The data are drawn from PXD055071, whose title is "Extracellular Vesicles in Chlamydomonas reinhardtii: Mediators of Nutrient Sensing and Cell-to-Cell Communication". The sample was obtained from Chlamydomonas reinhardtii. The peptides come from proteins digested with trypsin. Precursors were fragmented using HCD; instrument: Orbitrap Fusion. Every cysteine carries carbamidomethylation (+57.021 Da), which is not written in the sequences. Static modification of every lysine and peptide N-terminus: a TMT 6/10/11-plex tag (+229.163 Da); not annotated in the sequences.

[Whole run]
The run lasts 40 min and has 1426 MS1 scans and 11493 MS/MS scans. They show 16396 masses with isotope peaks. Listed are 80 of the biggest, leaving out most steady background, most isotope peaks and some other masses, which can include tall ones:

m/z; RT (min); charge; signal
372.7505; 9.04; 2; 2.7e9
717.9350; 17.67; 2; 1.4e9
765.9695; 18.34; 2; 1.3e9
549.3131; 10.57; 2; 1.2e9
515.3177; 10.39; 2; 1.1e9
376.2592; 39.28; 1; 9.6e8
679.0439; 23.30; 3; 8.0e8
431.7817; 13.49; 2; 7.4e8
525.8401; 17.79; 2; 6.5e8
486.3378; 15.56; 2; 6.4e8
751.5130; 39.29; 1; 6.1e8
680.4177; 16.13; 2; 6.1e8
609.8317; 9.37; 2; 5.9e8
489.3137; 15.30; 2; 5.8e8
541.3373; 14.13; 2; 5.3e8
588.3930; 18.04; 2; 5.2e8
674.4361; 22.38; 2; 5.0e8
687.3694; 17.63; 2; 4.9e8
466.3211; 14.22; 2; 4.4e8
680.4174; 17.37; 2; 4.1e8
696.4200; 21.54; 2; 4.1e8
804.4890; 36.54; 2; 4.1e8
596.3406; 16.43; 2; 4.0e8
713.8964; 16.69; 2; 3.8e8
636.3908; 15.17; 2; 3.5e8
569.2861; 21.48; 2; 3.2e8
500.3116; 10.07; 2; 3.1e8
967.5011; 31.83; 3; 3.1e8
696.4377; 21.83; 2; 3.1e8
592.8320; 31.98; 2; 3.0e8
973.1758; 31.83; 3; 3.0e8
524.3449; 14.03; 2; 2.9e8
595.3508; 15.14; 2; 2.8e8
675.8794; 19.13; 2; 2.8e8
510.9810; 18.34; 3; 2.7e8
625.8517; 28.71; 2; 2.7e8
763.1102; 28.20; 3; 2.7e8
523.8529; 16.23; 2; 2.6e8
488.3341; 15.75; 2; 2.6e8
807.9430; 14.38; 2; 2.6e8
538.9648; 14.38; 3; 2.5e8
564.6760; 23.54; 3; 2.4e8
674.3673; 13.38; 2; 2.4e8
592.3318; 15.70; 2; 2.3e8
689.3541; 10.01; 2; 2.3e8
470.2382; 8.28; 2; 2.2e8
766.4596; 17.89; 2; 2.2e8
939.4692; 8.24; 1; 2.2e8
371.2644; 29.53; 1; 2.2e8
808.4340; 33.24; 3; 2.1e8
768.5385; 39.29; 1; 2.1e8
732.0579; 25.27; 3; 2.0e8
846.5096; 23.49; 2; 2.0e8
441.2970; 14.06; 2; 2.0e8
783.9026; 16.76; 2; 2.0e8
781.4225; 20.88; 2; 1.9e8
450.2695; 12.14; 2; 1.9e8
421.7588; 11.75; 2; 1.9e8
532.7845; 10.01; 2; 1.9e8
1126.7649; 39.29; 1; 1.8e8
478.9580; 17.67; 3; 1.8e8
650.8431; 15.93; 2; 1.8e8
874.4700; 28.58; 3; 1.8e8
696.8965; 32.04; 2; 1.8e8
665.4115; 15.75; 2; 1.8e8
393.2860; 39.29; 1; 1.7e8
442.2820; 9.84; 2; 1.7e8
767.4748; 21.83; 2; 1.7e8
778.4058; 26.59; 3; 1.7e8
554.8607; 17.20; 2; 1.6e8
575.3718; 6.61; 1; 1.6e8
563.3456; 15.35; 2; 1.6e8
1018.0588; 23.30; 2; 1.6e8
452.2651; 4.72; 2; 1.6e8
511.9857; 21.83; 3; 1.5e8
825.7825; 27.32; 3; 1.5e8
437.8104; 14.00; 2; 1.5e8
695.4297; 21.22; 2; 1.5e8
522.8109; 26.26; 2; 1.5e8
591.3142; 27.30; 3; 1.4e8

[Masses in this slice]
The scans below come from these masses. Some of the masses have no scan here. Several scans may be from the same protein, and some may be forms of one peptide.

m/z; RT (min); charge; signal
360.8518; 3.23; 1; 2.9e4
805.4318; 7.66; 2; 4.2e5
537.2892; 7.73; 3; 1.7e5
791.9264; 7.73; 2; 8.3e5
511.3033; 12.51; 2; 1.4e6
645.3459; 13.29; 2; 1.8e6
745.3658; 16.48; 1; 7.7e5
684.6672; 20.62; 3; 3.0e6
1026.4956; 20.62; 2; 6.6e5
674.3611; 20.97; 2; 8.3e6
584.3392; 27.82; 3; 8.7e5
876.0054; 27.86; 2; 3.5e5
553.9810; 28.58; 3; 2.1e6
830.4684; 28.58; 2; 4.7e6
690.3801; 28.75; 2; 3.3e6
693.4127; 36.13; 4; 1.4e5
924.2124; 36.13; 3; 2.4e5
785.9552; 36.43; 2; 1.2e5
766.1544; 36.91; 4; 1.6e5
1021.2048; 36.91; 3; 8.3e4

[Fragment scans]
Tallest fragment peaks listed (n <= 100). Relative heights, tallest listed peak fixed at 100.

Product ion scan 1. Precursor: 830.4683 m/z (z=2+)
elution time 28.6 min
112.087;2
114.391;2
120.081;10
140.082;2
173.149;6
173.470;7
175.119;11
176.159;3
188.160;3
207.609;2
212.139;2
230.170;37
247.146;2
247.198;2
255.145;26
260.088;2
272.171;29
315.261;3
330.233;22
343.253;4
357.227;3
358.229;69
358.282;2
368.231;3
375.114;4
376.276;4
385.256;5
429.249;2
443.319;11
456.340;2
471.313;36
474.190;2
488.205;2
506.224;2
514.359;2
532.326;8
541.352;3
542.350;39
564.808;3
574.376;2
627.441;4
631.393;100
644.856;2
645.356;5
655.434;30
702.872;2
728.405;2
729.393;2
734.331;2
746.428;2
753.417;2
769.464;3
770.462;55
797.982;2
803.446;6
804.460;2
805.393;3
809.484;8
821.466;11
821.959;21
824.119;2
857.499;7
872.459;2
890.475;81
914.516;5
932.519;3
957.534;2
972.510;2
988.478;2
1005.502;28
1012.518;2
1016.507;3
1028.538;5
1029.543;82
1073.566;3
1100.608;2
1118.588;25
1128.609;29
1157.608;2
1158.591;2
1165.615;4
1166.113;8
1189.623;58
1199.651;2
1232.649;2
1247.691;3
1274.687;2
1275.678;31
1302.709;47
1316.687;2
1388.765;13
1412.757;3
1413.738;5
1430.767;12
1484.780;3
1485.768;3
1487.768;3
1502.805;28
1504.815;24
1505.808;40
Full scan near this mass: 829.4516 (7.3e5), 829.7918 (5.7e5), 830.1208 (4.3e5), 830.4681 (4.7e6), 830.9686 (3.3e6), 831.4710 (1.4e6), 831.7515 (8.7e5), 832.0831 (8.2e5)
Putative peptide: QIAIDSGDVFIPR, 0.99
Source protein: H(+)-transporting two-sector ATPase (CHLRE_10g461050v5, A8I164)
Peaks accounted for: 631.393 = y(5), 1029.543 = b(8), 890.475 = y(8), 358.229 = b(1), 1189.623 = y(11), 770.462 = b(5), 1302.709 = y(12), 542.350 = b(3), 230.170 = tag ion, 471.313 = b(2), 1275.678 = b(10), 655.434 = b(4), 272.171 = y(2), 1128.609 = b(9), 1005.502 = y(9), 255.145 = y(2)-NH3, 1118.588 = y(10), 330.233 = a(1), 821.959 = prec-NH3 2+, 1388.765 = b(11), 821.466 = prec-H2O 2+, 175.119 = y(1), 443.319 = a(2), 120.081 = F immonium, 532.326 = y(4), 857.499 = b(6), 803.446 = y(7), 385.256 = y(3), 914.516 = b(7), 375.114 = DSGD internal, 627.441 = a(4), 368.231 = y(3)-NH3, 1247.691 = a(10), 729.393 = y(6)-NH3, 746.428 = y(6), 112.087 = R-NH3 immonium, 872.459 = y(8)-H2O, 247.146 = VF internal, 1012.518 = b(8)-NH3, 514.359 = a(3), 988.478 = y(9)-NH3, 260.088 = DSG internal, 728.405 = y(6)-H2O

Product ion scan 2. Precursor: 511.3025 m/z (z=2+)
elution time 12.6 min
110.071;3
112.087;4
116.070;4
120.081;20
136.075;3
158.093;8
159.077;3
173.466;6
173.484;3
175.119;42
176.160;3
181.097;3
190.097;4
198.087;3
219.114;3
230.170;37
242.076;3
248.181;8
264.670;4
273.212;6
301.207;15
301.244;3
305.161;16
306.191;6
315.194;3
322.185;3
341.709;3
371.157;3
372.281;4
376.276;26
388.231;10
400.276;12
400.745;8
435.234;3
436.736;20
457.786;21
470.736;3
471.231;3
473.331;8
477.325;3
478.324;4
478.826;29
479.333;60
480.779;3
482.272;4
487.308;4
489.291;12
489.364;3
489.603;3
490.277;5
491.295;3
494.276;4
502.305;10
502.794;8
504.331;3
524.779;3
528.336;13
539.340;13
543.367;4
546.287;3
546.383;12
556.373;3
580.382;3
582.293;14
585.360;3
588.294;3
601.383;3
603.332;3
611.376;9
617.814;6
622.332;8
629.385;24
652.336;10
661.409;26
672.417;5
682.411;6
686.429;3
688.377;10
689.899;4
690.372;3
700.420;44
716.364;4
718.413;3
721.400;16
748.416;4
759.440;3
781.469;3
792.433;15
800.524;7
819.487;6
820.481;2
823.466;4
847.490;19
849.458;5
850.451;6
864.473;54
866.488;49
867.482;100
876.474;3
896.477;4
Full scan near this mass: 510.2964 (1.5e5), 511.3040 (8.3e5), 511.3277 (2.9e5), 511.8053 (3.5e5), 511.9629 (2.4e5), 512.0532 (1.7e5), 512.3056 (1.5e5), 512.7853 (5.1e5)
Putative peptide: AVQTAFR, 0.98
Source protein: Uncharacterized protein (CHLRE_07g332300v5, A0A2K3DJX6)
Peaks accounted for: 700.420 = b(5), 175.119 = y(1), 230.170 = tag ion, 629.385 = b(4), 120.081 = F immonium, 847.490 = b(6), 305.161 = y(2)-NH3, 721.400 = y(6), 301.207 = b(1), 528.336 = b(3), 400.276 = b(2), 611.376 = b(4)-H2O, 158.093 = y(1)-NH3, 622.332 = y(5), 502.794 = prec-NH3 2+, 273.212 = a(1), 682.411 = b(5)-H2O, 494.276 = y(4), 372.281 = a(2), 112.087 = R-NH3 immonium, 322.185 = y(2)

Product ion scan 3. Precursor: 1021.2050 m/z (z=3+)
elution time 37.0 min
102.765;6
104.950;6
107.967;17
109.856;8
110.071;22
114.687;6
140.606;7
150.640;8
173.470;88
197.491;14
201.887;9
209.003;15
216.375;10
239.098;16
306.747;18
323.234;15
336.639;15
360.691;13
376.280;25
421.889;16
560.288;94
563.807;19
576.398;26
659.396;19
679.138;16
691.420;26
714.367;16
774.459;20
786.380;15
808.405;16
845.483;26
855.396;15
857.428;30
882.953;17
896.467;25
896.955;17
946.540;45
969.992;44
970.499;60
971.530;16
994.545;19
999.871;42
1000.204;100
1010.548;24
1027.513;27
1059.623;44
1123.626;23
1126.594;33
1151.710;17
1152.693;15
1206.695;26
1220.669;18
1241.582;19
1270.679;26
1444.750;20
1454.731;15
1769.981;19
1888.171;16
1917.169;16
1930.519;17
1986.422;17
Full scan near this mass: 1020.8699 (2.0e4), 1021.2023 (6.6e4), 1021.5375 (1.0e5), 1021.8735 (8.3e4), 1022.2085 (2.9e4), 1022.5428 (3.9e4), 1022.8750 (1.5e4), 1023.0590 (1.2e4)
Putative peptide: TNDPEALGVAETVQHFITAM[+15.9949]DSLK, 0.99
Source protein: Vacuolar protein sorting-associated protein 28 homolog (CHLRE_16g678100v5, A8J3R6)
Peaks accounted for: 1000.204 = prec-CH4SO 3+ isotope, 560.288 = b(3), 970.499 = b(7), 946.540 = y(7)-CH4SO, 1059.623 = y(8)-CH4SO, 969.992 = b(16) 2+, 999.871 = prec-CH4SO 3+, 1126.594 = b(9), 857.428 = b(6), 1027.513 = b(8), 576.398 = y(3), 1206.695 = y(9)-CH4SO, 1270.679 = y(9), 691.420 = y(4), 896.467 = b(15) 2+, 376.280 = y(1), 1010.548 = y(7), 1123.626 = y(8), 110.071 = H immonium, 774.459 = y(5)-CH4SO, 786.380 = b(5)

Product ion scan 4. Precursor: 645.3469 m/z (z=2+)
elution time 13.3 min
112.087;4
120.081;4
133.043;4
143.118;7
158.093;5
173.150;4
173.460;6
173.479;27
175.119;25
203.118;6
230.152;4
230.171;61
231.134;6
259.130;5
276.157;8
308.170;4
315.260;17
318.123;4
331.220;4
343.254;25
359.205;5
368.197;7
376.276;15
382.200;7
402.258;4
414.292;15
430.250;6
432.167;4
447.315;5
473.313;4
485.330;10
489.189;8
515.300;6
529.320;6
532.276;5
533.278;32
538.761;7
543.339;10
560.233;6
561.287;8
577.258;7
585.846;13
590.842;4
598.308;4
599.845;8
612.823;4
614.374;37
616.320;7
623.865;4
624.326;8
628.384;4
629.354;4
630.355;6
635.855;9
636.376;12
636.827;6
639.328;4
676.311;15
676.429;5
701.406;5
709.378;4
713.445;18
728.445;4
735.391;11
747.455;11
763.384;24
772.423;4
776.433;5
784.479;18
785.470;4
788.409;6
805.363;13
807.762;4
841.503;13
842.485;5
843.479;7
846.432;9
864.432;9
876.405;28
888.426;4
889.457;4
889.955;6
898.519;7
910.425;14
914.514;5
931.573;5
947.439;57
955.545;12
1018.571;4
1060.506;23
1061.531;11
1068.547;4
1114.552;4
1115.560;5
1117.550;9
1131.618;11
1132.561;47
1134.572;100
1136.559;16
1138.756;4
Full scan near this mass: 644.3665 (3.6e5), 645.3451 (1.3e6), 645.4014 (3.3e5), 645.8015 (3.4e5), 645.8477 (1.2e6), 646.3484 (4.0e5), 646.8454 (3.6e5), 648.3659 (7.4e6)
Putative peptide: LAAEVAGGGCR, 0.99
Source protein: EGF-like domain-containing protein (CHLRE_16g690095v5, A0A2K3CW78)
Peaks accounted for: 230.171 = tag ion, 947.439 = y(10), 614.374 = b(4), 876.405 = y(9), 343.254 = b(1), 175.119 = y(1), 784.479 = b(6), 713.445 = b(5), 315.260 = a(1), 676.311 = y(7), 414.292 = b(2), 841.503 = b(7), 805.363 = y(8), 955.545 = b(9), 485.330 = b(3), 489.189 = y(5)-NH3, 898.519 = b(8), 577.258 = y(6), 636.827 = prec-NH3 2+, 560.233 = y(6)-NH3, 158.093 = y(1)-NH3, 1115.560 = b(10), 112.087 = R-NH3 immonium, 432.167 = y(4)-NH3, 133.043 = C(cam) immonium, 318.123 = y(2)-NH3

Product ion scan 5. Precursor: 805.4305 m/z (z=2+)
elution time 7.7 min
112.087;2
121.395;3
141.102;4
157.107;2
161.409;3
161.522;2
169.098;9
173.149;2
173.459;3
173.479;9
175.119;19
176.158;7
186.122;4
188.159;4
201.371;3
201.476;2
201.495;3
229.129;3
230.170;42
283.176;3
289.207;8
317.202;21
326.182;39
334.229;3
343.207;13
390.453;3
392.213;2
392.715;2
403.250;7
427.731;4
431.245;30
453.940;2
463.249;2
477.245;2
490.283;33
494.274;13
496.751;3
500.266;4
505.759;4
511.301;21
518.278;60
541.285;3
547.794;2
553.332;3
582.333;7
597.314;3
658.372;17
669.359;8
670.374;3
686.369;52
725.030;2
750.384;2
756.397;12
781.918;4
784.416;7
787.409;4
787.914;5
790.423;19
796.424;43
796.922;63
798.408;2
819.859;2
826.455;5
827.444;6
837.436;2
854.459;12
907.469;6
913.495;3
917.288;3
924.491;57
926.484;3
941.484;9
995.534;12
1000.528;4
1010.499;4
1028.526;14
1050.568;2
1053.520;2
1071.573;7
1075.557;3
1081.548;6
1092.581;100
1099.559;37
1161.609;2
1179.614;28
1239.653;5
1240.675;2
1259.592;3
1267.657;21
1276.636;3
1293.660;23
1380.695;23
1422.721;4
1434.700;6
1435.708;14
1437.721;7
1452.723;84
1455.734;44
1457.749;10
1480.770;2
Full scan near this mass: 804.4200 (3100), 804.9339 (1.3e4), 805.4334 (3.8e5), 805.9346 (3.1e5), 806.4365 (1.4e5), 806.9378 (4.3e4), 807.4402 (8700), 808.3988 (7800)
Putative peptide: SNSPAPASSAPAPAR, 0.99
Source protein: Uncharacterized protein (CHLRE_10g436550v5, A0A2K3DA85)
Peaks accounted for: 1092.581 = y(12), 796.922 = prec-NH3 2+, 518.278 = b(3), 924.491 = y(10), 686.369 = b(5), 796.424 = prec-H2O 2+, 230.170 = tag ion, 326.182 = y(3)-NH3, 1099.559 = b(10), 490.283 = a(3), 431.245 = b(2), 1179.614 = y(13), 1293.660 = y(14), 511.301 = y(5), 317.202 = b(1), 1267.657 = b(12), 175.119 = y(1), 658.372 = a(5), 1028.526 = b(9), 494.274 = y(5)-NH3, 343.207 = y(3), 995.534 = y(11), 854.459 = b(7), 756.397 = y(8), 169.098 = PA internal, 941.484 = b(8), 669.359 = y(7), 289.207 = a(1), 582.333 = y(6), 403.250 = a(2), 827.444 = y(9), 907.469 = y(10)-NH3, 1081.548 = b(10)-H2O, 1239.653 = a(12), 1000.528 = a(9), 500.266 = b(3)-H2O, 1010.499 = b(9)-H2O, 141.102 = PA-CO internal, 1075.557 = y(12)-NH3, 1276.636 = y(14)-NH3, 597.314 = b(4)-H2O, 913.495 = a(8), 229.129 = y(2)-NH3, 837.436 = b(7)-NH3, 1161.609 = y(13)-H2O, 157.107 = y(1)-H2O, 112.087 = R-NH3 immonium

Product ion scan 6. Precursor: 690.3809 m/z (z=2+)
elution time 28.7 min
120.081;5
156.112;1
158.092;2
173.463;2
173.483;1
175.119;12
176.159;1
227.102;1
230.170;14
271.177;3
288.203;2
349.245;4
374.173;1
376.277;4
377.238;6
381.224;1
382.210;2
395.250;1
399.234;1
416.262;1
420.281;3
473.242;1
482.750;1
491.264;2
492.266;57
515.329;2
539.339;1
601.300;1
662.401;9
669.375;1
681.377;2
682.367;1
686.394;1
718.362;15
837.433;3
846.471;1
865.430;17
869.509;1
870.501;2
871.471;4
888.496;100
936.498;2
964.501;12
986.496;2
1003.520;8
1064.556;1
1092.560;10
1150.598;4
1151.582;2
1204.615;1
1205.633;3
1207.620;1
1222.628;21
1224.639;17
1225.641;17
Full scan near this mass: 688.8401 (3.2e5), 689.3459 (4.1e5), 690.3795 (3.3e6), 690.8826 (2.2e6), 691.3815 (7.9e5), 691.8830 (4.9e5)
Putative peptide: FDPEFVQLR, 0.99
Source protein: H(+)-transporting two-sector ATPase (CHLRE_10g461050v5, A8I164)
Peaks accounted for: 888.496 = y(7), 492.266 = b(2), 865.430 = b(5), 718.362 = b(4), 230.170 = tag ion, 175.119 = y(1), 964.501 = b(6), 1092.560 = b(7), 662.401 = y(5), 1003.520 = y(8), 377.238 = b(1), 120.081 = F immonium, 349.245 = a(1), 871.471 = y(7)-NH3, 1205.633 = b(8), 271.177 = y(2)-NH3, 837.433 = a(5), 158.092 = y(1)-NH3, 681.377 = prec-H2O 2+, 986.496 = y(8)-NH3, 288.203 = y(2), 936.498 = a(6), 515.329 = y(4), 416.262 = y(3), 399.234 = y(3)-NH3, 601.300 = PEFVQ internal, 374.173 = PEF internal, 1064.556 = a(7), 227.102 = PE internal, 473.242 = PEFV internal

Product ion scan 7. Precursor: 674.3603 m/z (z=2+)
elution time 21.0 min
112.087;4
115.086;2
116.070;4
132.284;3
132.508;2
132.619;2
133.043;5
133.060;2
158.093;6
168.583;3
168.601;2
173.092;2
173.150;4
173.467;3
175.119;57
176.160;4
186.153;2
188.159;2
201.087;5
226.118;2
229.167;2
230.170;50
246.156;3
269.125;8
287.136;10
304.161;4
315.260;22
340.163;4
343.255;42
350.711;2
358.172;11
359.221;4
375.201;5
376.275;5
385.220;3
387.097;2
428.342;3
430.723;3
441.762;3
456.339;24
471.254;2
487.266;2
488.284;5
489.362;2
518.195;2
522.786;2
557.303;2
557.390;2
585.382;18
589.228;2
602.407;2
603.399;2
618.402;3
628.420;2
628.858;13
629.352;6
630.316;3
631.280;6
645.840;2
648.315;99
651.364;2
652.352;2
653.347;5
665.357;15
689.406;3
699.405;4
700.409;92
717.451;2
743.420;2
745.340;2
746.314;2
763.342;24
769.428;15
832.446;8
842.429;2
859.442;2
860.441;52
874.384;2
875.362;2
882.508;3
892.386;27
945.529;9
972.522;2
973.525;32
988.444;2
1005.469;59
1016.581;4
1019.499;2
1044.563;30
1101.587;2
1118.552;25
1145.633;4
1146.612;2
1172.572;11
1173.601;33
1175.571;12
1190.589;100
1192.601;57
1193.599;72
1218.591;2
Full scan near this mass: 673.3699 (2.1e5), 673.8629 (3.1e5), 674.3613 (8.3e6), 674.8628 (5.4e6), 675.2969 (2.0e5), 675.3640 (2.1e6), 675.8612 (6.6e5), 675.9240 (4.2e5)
Putative peptide: LIEDCLAER, 0.99
Source protein: Clp ATPase C-terminal domain-containing protein (CHLRE_02g143307v5, A0A2K3E4J3)
Peaks accounted for: 648.315 = y(5), 700.409 = b(4), 1005.469 = y(8), 175.119 = y(1), 860.441 = b(5), 230.170 = tag ion, 343.255 = b(1), 1173.601 = b(8), 973.525 = b(6), 1044.563 = b(7), 892.386 = y(7), 456.339 = b(2), 763.342 = y(6), 315.260 = a(1), 585.382 = b(3), 665.357 = prec-H2O 2+, 358.172 = y(3)-NH3, 287.136 = y(2)-NH3, 945.529 = a(6), 832.446 = a(5), 158.093 = y(1)-NH3, 201.087 = AE internal, 488.284 = y(4), 133.043 = C(cam) immonium, 375.201 = y(3), 304.161 = y(2), 112.087 = R-NH3 immonium, 428.342 = a(2), 557.390 = a(3), 173.092 = AE-CO internal, 471.254 = y(4)-NH3, 518.195 = IEDC internal, 842.429 = b(5)-H2O, 746.314 = y(6)-NH3, 988.444 = y(8)-NH3, 875.362 = y(7)-NH3

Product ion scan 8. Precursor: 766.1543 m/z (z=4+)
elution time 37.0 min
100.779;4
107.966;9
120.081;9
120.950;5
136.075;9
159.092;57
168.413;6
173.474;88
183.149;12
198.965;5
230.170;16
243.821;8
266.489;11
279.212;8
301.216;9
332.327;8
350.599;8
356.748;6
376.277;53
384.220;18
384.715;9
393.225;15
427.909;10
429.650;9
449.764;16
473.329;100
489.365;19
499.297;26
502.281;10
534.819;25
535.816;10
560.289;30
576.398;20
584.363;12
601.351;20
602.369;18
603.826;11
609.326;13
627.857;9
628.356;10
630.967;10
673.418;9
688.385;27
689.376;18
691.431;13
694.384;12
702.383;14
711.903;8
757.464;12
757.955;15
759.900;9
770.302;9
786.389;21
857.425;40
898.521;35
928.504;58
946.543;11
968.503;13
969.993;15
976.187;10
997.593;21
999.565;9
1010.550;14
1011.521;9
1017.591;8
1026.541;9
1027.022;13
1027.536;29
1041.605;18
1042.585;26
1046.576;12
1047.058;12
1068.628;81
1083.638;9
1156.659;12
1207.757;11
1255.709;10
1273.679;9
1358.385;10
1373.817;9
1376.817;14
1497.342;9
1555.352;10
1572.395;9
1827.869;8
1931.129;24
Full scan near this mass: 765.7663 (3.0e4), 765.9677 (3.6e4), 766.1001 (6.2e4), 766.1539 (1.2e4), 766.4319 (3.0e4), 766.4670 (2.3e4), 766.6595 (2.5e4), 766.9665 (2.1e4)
The same neutral mass as scan 3, at another charge and at about the same time. Shared peaks include that scan's b(3), b(5), b(6), b(16) 2+, y(1), y(3), y(4) and y(7).
Putative peptide: TNDPEALGVAETVQHFITAM[+15.9949]DSLK, 0.90
Source protein: Vacuolar protein sorting-associated protein 28 homolog (CHLRE_16g678100v5, A8J3R6)
Peaks accounted for: 376.277 = y(1), 857.425 = b(6), 560.289 = b(3), 1027.536 = b(8), 786.389 = b(5), 576.398 = y(3), 489.365 = y(2), 230.170 = tag ion, 969.993 = b(16) 2+, 1010.550 = y(7), 691.431 = y(4), 968.503 = y(15) 2+, 1046.576 = y(17) 2+, 946.543 = y(7)-CH4SO, 759.900 = y(11)-NH3 2+, 1026.541 = b(17) 2+, 120.081 = F immonium, 673.418 = y(4)-H2O

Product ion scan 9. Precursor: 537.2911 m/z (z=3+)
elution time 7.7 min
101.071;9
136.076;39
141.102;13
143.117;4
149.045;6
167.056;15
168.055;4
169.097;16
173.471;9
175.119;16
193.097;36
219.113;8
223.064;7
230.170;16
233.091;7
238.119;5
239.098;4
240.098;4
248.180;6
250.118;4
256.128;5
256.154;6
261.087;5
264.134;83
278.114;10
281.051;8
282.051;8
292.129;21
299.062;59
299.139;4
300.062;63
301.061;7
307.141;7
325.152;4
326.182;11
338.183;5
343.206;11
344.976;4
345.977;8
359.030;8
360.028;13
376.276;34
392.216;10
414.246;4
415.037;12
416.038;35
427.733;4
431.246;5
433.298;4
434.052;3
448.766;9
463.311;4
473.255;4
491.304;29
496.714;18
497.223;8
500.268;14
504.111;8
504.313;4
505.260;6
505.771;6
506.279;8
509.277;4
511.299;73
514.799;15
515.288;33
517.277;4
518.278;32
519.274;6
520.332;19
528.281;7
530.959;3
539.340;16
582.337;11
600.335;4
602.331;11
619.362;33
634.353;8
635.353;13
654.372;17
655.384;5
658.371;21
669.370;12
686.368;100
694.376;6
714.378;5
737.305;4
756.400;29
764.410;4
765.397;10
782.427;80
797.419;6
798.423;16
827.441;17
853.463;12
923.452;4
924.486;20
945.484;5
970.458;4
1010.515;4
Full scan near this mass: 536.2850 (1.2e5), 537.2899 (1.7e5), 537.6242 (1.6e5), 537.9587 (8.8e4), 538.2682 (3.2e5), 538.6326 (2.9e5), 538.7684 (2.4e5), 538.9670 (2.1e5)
The same neutral mass as scan 5, in a different charge state and at about the same time. Shared peaks include that scan's y(1), y(3), y(5), y(6), y(7), y(8), y(9) and y(10).
Putative peptide: SNSPAPASSAPAPAR, 0.99
Source protein: Uncharacterized protein (CHLRE_10g436550v5, A0A2K3DA85)
Peaks accounted for: 686.368 = b(5), 511.299 = y(5), 518.278 = b(3), 756.400 = y(8), 658.371 = a(5), 924.486 = y(10), 827.441 = y(9), 175.119 = y(1), 230.170 = tag ion, 500.268 = b(3)-H2O, 669.370 = y(7), 582.337 = y(6), 343.206 = y(3), 326.182 = y(3)-NH3, 256.154 = y(5) 2+, 238.119 = SPA-H2O internal, 431.246 = b(2), 256.128 = SPA internal, 1010.515 = b(9)-H2O, 414.246 = y(4)

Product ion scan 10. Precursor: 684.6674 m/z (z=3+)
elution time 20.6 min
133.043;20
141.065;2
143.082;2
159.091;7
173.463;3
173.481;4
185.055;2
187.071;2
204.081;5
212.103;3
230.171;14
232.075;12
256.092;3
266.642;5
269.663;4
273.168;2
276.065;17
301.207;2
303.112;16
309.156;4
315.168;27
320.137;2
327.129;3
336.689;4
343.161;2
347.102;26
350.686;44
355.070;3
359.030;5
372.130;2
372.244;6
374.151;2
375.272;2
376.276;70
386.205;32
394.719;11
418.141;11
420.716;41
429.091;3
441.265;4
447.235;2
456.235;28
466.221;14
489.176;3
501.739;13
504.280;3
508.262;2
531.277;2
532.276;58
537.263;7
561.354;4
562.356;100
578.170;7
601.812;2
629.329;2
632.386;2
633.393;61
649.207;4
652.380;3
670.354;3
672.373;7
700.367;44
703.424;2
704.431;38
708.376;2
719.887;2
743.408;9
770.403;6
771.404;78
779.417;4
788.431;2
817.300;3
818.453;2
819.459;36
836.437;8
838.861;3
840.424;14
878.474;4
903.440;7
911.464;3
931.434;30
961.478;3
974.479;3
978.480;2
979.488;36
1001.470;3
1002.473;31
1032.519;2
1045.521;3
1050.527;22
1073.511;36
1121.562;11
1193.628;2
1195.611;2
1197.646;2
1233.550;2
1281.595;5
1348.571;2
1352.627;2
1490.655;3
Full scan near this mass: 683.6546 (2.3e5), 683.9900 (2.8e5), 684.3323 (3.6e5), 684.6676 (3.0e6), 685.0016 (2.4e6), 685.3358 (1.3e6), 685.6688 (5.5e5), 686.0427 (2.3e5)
Putative peptide: AACPAACAACDAAWK, 0.99
Source protein: Uncharacterized protein (CHLRE_02g103300v5, A0A2K3E2F5)
Peaks accounted for: 562.356 = y(2), 771.404 = b(6), 376.276 = y(1), 633.393 = y(3), 532.276 = b(3), 700.367 = b(5), 704.431 = y(4), 979.488 = y(6), 1073.511 = b(9), 819.459 = y(5), 1002.473 = b(8), 931.434 = b(7), 347.102 = ACD internal, 1050.527 = y(7), 133.043 = C(cam) immonium, 276.065 = CD internal, 303.112 = AAC internal, 230.171 = tag ion, 232.075 = AC internal, 1121.562 = y(8), 418.141 = AACD internal, 743.408 = a(6), 903.440 = a(7), 672.373 = a(5), 159.091 = W immonium, 372.244 = b(2), 1281.595 = y(9), 204.081 = AC-CO internal, 1045.521 = a(9), 504.280 = a(3), 1490.655 = b(13), 974.479 = a(8), 961.478 = y(6)-H2O, 273.168 = y(2)-NH3 2+, 301.207 = b(1), 1348.571 = b(11), 629.329 = b(4), 1233.550 = b(10), 1352.627 = y(10), 374.151 = AACA internal, 187.071 = DA internal, 143.082 = AA internal, 1032.519 = y(7)-H2O

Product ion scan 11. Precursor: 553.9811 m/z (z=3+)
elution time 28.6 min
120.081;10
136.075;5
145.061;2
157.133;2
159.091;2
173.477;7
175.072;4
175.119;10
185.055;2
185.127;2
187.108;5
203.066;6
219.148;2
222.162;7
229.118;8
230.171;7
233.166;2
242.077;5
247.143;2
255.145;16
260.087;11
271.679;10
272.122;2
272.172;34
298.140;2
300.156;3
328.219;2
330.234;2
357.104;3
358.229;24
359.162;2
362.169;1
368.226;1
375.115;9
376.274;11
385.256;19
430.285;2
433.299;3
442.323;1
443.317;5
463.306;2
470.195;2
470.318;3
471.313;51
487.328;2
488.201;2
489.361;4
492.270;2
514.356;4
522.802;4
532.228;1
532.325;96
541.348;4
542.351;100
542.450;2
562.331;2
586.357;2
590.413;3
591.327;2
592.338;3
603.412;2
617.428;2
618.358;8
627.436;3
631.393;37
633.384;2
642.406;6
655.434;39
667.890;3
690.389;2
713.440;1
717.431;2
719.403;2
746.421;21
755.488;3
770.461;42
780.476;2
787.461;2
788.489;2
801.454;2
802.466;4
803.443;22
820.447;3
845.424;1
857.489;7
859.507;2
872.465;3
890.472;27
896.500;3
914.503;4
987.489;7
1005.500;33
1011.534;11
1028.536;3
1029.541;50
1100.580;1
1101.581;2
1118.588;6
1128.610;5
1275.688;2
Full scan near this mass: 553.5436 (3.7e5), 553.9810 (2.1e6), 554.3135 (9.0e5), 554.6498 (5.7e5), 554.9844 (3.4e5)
Same neutral mass as scan 1, in a different charge state and at about the same time. Shared peaks include scan 1's y(3), y(4), y(5), y(6), y(7), y(8), y(9) and y(10).
Putative peptide: QIAIDSGDVFIPR, 0.99
Source protein: H(+)-transporting two-sector ATPase (CHLRE_10g461050v5, A8I164)
Peaks accounted for: 542.351 = b(3), 532.325 = y(4), 471.313 = b(2), 1029.541 = b(8), 770.461 = b(5), 655.434 = b(4), 631.393 = y(5), 272.172 = y(2), 1005.500 = y(9), 890.472 = y(8), 358.229 = b(1), 803.443 = y(7), 746.421 = y(6), 385.256 = y(3), 255.145 = y(2)-NH3, 1011.534 = b(8)-H2O, 260.087 = DSG internal, 120.081 = F immonium, 175.119 = y(1), 375.115 = DSGD internal, 229.118 = ID internal, 230.171 = tag ion, 987.489 = y(9)-H2O, 857.489 = b(6), 1118.588 = y(10), 203.066 = DS internal, 1128.610 = b(9), 443.317 = a(2), 242.077 = DSG-H2O internal, 514.356 = a(3), 175.072 = DS-CO internal, 627.436 = a(4), 872.465 = y(8)-H2O, 300.156 = AID internal, 896.500 = b(7)-H2O, 185.055 = DS-H2O internal, 330.234 = a(1), 247.143 = VF internal, 145.061 = SG internal, 219.148 = VF-CO internal, 1275.688 = b(10), 157.133 = IA-CO internal, 272.122 = GDV internal, 185.127 = IA internal, 1101.581 = y(10)-H2O isotope, 362.169 = DVF internal, 368.226 = y(3)-NH3, 1100.580 = y(10)-H2O

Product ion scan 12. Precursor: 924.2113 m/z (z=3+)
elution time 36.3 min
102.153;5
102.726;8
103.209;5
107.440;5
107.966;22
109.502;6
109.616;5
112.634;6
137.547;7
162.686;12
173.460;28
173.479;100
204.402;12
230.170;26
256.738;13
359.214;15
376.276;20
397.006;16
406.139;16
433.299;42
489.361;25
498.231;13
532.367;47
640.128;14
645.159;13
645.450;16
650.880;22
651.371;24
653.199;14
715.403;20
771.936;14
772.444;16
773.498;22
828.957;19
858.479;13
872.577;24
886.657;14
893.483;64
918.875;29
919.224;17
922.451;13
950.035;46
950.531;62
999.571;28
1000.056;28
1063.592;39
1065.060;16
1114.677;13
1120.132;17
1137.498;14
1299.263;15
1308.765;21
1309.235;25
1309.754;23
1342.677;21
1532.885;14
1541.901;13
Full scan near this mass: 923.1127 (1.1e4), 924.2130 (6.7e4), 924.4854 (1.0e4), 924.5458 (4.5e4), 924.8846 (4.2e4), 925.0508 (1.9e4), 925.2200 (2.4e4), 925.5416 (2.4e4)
Putative peptide: EVLQKEDELNEIVQLVGK, 0.99
Source protein: H(+)-transporting two-sector ATPase (CHLRE_10g461050v5, A8I164)
Peaks accounted for: 893.483 = b(11) 2+, 950.531 = b(12) 2+ isotope, 532.367 = y(3), 950.035 = b(12) 2+, 433.299 = y(2), 1063.592 = b(14) 2+, 999.571 = b(13) 2+, 230.170 = tag ion, 872.577 = y(6), 650.880 = b(7) 2+, 773.498 = y(5), 715.403 = b(8) 2+, 376.276 = y(1), 828.957 = b(10) 2+, 1120.132 = b(15) 2+, 645.450 = y(4), 772.444 = b(9) 2+ isotope, 359.214 = b(1), 771.936 = b(9) 2+

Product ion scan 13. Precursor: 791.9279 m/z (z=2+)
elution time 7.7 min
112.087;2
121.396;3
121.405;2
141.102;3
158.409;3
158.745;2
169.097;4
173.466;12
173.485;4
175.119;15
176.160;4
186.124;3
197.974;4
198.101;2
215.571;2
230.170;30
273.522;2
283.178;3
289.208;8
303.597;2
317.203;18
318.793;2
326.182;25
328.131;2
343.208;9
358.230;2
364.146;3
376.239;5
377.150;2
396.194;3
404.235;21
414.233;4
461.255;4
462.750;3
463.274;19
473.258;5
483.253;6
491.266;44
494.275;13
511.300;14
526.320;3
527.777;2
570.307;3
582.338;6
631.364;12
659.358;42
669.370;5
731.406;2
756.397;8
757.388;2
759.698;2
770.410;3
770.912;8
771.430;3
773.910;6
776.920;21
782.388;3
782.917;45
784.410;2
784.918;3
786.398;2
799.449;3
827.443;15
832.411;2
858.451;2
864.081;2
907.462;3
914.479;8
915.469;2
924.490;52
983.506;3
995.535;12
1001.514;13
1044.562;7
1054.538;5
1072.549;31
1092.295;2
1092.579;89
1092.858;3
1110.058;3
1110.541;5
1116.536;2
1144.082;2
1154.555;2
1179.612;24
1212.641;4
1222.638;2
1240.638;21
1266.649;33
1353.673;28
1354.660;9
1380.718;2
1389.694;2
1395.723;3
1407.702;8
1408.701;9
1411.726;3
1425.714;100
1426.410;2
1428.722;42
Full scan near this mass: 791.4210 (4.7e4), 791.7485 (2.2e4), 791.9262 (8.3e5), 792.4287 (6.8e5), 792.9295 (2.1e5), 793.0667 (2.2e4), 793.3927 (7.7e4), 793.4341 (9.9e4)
Putative peptide: SSSPAPASSAPAPAR, 0.90
Source protein: Uncharacterized protein (CHLRE_10g436550v5, A0A2K3DA85)
Peaks accounted for: 1092.579 = y(12), 924.490 = y(10), 782.917 = prec-H2O 2+, 491.266 = b(3), 659.358 = b(5), 1266.649 = y(14), 1072.549 = b(10), 230.170 = tag ion, 326.182 = y(3)-NH3, 1179.612 = y(13), 1240.638 = b(12), 404.235 = b(2), 463.274 = a(3), 317.203 = b(1), 827.443 = b(7), 175.119 = y(1), 511.300 = y(5), 1001.514 = b(9), 494.275 = y(5)-NH3, 995.535 = y(11), 631.364 = a(5), 343.208 = y(3), 914.479 = b(8), 289.208 = a(1), 582.338 = y(6), 473.258 = b(3)-H2O, 1054.538 = b(10)-H2O, 669.370 = y(7), 376.239 = a(2), 169.097 = PA internal, 1212.641 = a(12), 799.449 = a(7), 907.462 = y(10)-NH3, 570.307 = b(4)-H2O, 983.506 = b(9)-H2O, 462.750 = y(10) 2+, 141.102 = PA-CO internal, 112.087 = R-NH3 immonium, 1222.638 = b(12)-H2O

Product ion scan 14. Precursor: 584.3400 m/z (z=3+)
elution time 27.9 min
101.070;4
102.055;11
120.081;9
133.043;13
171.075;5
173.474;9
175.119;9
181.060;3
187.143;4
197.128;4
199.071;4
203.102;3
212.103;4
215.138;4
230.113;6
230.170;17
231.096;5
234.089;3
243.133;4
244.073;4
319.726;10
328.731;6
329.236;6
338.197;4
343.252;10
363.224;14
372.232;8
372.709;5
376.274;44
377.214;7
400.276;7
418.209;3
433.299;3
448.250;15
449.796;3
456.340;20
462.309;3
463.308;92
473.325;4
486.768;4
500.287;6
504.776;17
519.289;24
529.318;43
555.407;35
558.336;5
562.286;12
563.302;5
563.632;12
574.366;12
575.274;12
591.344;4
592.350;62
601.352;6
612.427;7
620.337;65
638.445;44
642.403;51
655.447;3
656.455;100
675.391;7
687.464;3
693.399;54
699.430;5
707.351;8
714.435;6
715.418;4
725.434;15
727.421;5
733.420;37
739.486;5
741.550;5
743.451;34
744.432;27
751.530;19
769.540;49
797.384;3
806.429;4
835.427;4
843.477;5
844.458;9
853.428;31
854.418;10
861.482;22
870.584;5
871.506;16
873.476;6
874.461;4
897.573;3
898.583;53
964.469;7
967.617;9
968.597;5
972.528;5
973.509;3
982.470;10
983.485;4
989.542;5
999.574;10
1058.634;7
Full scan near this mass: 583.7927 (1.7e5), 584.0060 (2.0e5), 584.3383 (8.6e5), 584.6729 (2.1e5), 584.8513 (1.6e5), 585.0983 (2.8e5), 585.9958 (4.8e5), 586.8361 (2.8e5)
Putative peptide: LIVTIECTESK, 0.99
Source protein: Uncharacterized protein (CHLRE_10g462950v5, A8I1D3)
Peaks accounted for: 656.455 = b(4), 463.308 = y(2), 592.350 = y(3), 693.399 = y(4), 898.583 = b(6), 769.540 = b(5), 638.445 = b(4)-H2O, 376.274 = y(1), 555.407 = b(3), 853.428 = y(5), 456.340 = b(2), 751.530 = b(5)-H2O, 230.170 = tag ion, 133.043 = C(cam) immonium, 102.055 = E immonium, 982.470 = y(6), 343.252 = b(1), 675.391 = y(4)-H2O, 964.469 = y(6)-H2O, 231.096 = TE internal, 870.584 = a(6), 215.138 = TI internal, 197.128 = TI-H2O internal, 243.133 = IE internal, 187.143 = TI-CO internal, 835.427 = y(5)-H2O, 338.197 = y(4)-H2O 2+, 203.102 = TE-CO internal, 418.209 = y(5)-H2O 2+

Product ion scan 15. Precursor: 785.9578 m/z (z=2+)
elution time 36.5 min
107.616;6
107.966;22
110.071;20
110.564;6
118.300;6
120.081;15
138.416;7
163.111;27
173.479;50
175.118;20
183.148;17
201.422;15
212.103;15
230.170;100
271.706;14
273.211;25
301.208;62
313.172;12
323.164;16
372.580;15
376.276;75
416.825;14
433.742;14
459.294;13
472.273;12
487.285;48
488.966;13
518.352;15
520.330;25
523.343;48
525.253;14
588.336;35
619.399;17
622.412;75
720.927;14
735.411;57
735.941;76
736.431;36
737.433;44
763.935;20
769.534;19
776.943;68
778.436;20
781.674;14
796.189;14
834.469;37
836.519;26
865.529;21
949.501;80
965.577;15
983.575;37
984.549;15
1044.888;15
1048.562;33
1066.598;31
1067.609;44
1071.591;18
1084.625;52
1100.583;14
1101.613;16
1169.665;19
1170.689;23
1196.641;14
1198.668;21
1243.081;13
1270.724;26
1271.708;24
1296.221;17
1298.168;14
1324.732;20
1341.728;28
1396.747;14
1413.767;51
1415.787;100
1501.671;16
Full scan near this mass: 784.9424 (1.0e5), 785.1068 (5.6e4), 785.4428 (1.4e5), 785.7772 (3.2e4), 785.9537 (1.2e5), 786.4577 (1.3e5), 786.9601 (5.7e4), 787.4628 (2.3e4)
Putative peptide: AWTFVDVFK, 0.99
Source protein: EGF-like domain-containing protein (CHLRE_16g690095v5, A0A2K3CW78)
Peaks accounted for: 230.170 = tag ion, 949.501 = b(6), 622.412 = y(3), 376.276 = y(1), 776.943 = prec-H2O 2+, 301.208 = b(1), 735.411 = b(4), 1084.625 = y(7), 523.343 = y(2), 487.285 = b(2), 1067.609 = y(7)-NH3, 737.433 = y(4), 983.575 = y(6), 834.469 = b(5), 588.336 = b(3), 1048.562 = b(7), 1066.598 = y(7)-H2O, 836.519 = y(5), 273.211 = a(1), 965.577 = y(6)-H2O, 120.081 = F immonium, 459.294 = a(2)

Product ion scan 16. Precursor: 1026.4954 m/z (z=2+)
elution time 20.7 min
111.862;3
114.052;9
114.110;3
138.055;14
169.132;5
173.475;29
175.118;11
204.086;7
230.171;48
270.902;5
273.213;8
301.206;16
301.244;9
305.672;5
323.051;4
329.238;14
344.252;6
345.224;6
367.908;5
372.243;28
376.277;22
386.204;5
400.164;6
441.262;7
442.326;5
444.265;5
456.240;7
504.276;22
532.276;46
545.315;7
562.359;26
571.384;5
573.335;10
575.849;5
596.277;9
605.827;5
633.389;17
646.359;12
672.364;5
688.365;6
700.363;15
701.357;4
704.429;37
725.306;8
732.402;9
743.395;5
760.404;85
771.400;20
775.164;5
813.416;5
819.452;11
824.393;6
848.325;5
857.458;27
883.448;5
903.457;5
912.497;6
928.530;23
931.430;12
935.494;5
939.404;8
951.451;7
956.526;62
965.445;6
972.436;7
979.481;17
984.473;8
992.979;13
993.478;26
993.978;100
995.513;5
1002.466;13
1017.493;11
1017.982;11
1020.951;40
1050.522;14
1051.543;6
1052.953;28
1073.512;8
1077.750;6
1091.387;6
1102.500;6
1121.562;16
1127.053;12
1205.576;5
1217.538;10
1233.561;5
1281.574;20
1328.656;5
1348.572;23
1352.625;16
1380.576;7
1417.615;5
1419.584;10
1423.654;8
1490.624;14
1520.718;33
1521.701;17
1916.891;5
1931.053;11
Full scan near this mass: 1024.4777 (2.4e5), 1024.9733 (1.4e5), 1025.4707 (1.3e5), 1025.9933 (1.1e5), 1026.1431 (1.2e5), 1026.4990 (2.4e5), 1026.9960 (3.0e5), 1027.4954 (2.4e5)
Same neutral mass as scan 10, in a different charge state and at about the same time. Recurring here: that scan's y(3), y(4), y(5), y(6), y(7), y(8), y(9) and y(10).
Putative peptide: AACPAACAACDAAWK, 0.99
Source protein: Uncharacterized protein (CHLRE_02g103300v5, A0A2K3E2F5)
Peaks accounted for: 230.171 = tag ion, 532.276 = b(3), 704.429 = y(4), 1520.718 = y(12), 372.243 = b(2), 562.359 = y(2), 1348.572 = b(11), 376.277 = y(1), 504.276 = a(3), 771.400 = b(6), 1281.574 = y(9), 633.389 = y(3), 979.481 = y(6), 1352.625 = y(10), 301.206 = b(1), 1121.562 = y(8), 700.363 = b(5), 1050.522 = y(7), 1490.624 = b(13), 1002.466 = b(8), 931.430 = b(7), 1017.493 = prec-H2O 2+, 819.452 = y(5), 1017.982 = prec-NH3 2+, 1419.584 = b(12), 273.213 = a(1), 1423.654 = y(11), 984.473 = b(8)-H2O, 1073.512 = b(9), 400.164 = ACPA internal, 344.252 = a(2), 672.364 = a(5)

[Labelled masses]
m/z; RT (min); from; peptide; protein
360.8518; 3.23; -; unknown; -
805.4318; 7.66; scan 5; SNSPAPASSAPAPAR; Uncharacterized protein (A0A2K3DA85)
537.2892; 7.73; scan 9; SNSPAPASSAPAPAR; Uncharacterized protein (A0A2K3DA85)
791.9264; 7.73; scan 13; SSSPAPASSAPAPAR; Uncharacterized protein (A0A2K3DA85)
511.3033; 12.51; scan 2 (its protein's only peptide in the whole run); AVQTAFR; Uncharacterized protein (A0A2K3DJX6) (rests on one peptide)
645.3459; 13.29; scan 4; LAAEVAGGGCR; EGF-like domain-containing protein (A0A2K3CW78)
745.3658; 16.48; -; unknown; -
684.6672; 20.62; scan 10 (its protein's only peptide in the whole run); AACPAACAACDAAWK; Uncharacterized protein (A0A2K3E2F5) (rests on one peptide)
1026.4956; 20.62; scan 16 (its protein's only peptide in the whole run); AACPAACAACDAAWK; Uncharacterized protein (A0A2K3E2F5) (rests on one peptide)
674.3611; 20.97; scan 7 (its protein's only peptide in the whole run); LIEDCLAER; Clp ATPase C-terminal domain-containing protein (A0A2K3E4J3) (rests on one peptide)
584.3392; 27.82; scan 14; LIVTIECTESK; Uncharacterized protein (A8I1D3)
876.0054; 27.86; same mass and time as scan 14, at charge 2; LIVTIECTESK; Uncharacterized protein (A8I1D3)
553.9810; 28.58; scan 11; QIAIDSGDVFIPR; H(+)-transporting two-sector ATPase (A8I164)
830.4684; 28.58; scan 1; QIAIDSGDVFIPR; H(+)-transporting two-sector ATPase (A8I164)
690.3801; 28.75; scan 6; FDPEFVQLR; H(+)-transporting two-sector ATPase (A8I164)
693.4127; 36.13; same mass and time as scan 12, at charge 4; EVLQKEDELNEIVQLVGK; H(+)-transporting two-sector ATPase (A8I164)
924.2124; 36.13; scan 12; EVLQKEDELNEIVQLVGK; H(+)-transporting two-sector ATPase (A8I164)
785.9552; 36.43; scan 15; AWTFVDVFK; EGF-like domain-containing protein (A0A2K3CW78)
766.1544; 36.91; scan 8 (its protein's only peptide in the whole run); TNDPEALGVAETVQHFITAM[+15.9949]DSLK; Vacuolar protein sorting-associated protein 28 homolog (A8J3R6) (rests on one peptide)
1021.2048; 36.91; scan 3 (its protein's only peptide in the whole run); TNDPEALGVAETVQHFITAM[+15.9949]DSLK; Vacuolar protein sorting-associated protein 28 homolog (A8J3R6) (rests on one peptide)

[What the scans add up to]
- Scans 1, 6, 11 and 12: 3 peptides of H(+)-transporting two-sector ATPase (CHLRE_10g461050v5, A8I164). These scans cover residues 102-114, 462-470 and 475-492 of its 616 residues.
- Scans 4 and 15: 2 peptides of EGF-like domain-containing protein (CHLRE_16g690095v5, A0A2K3CW78). These scans cover residues 678-686 and 2752-2762 of its 4308 residues.
- Scans 5, 9 and 13: 2 peptides of Uncharacterized protein (CHLRE_10g436550v5, A0A2K3DA85). These scans cover residues 135-149 and 256-270 of its 317 residues.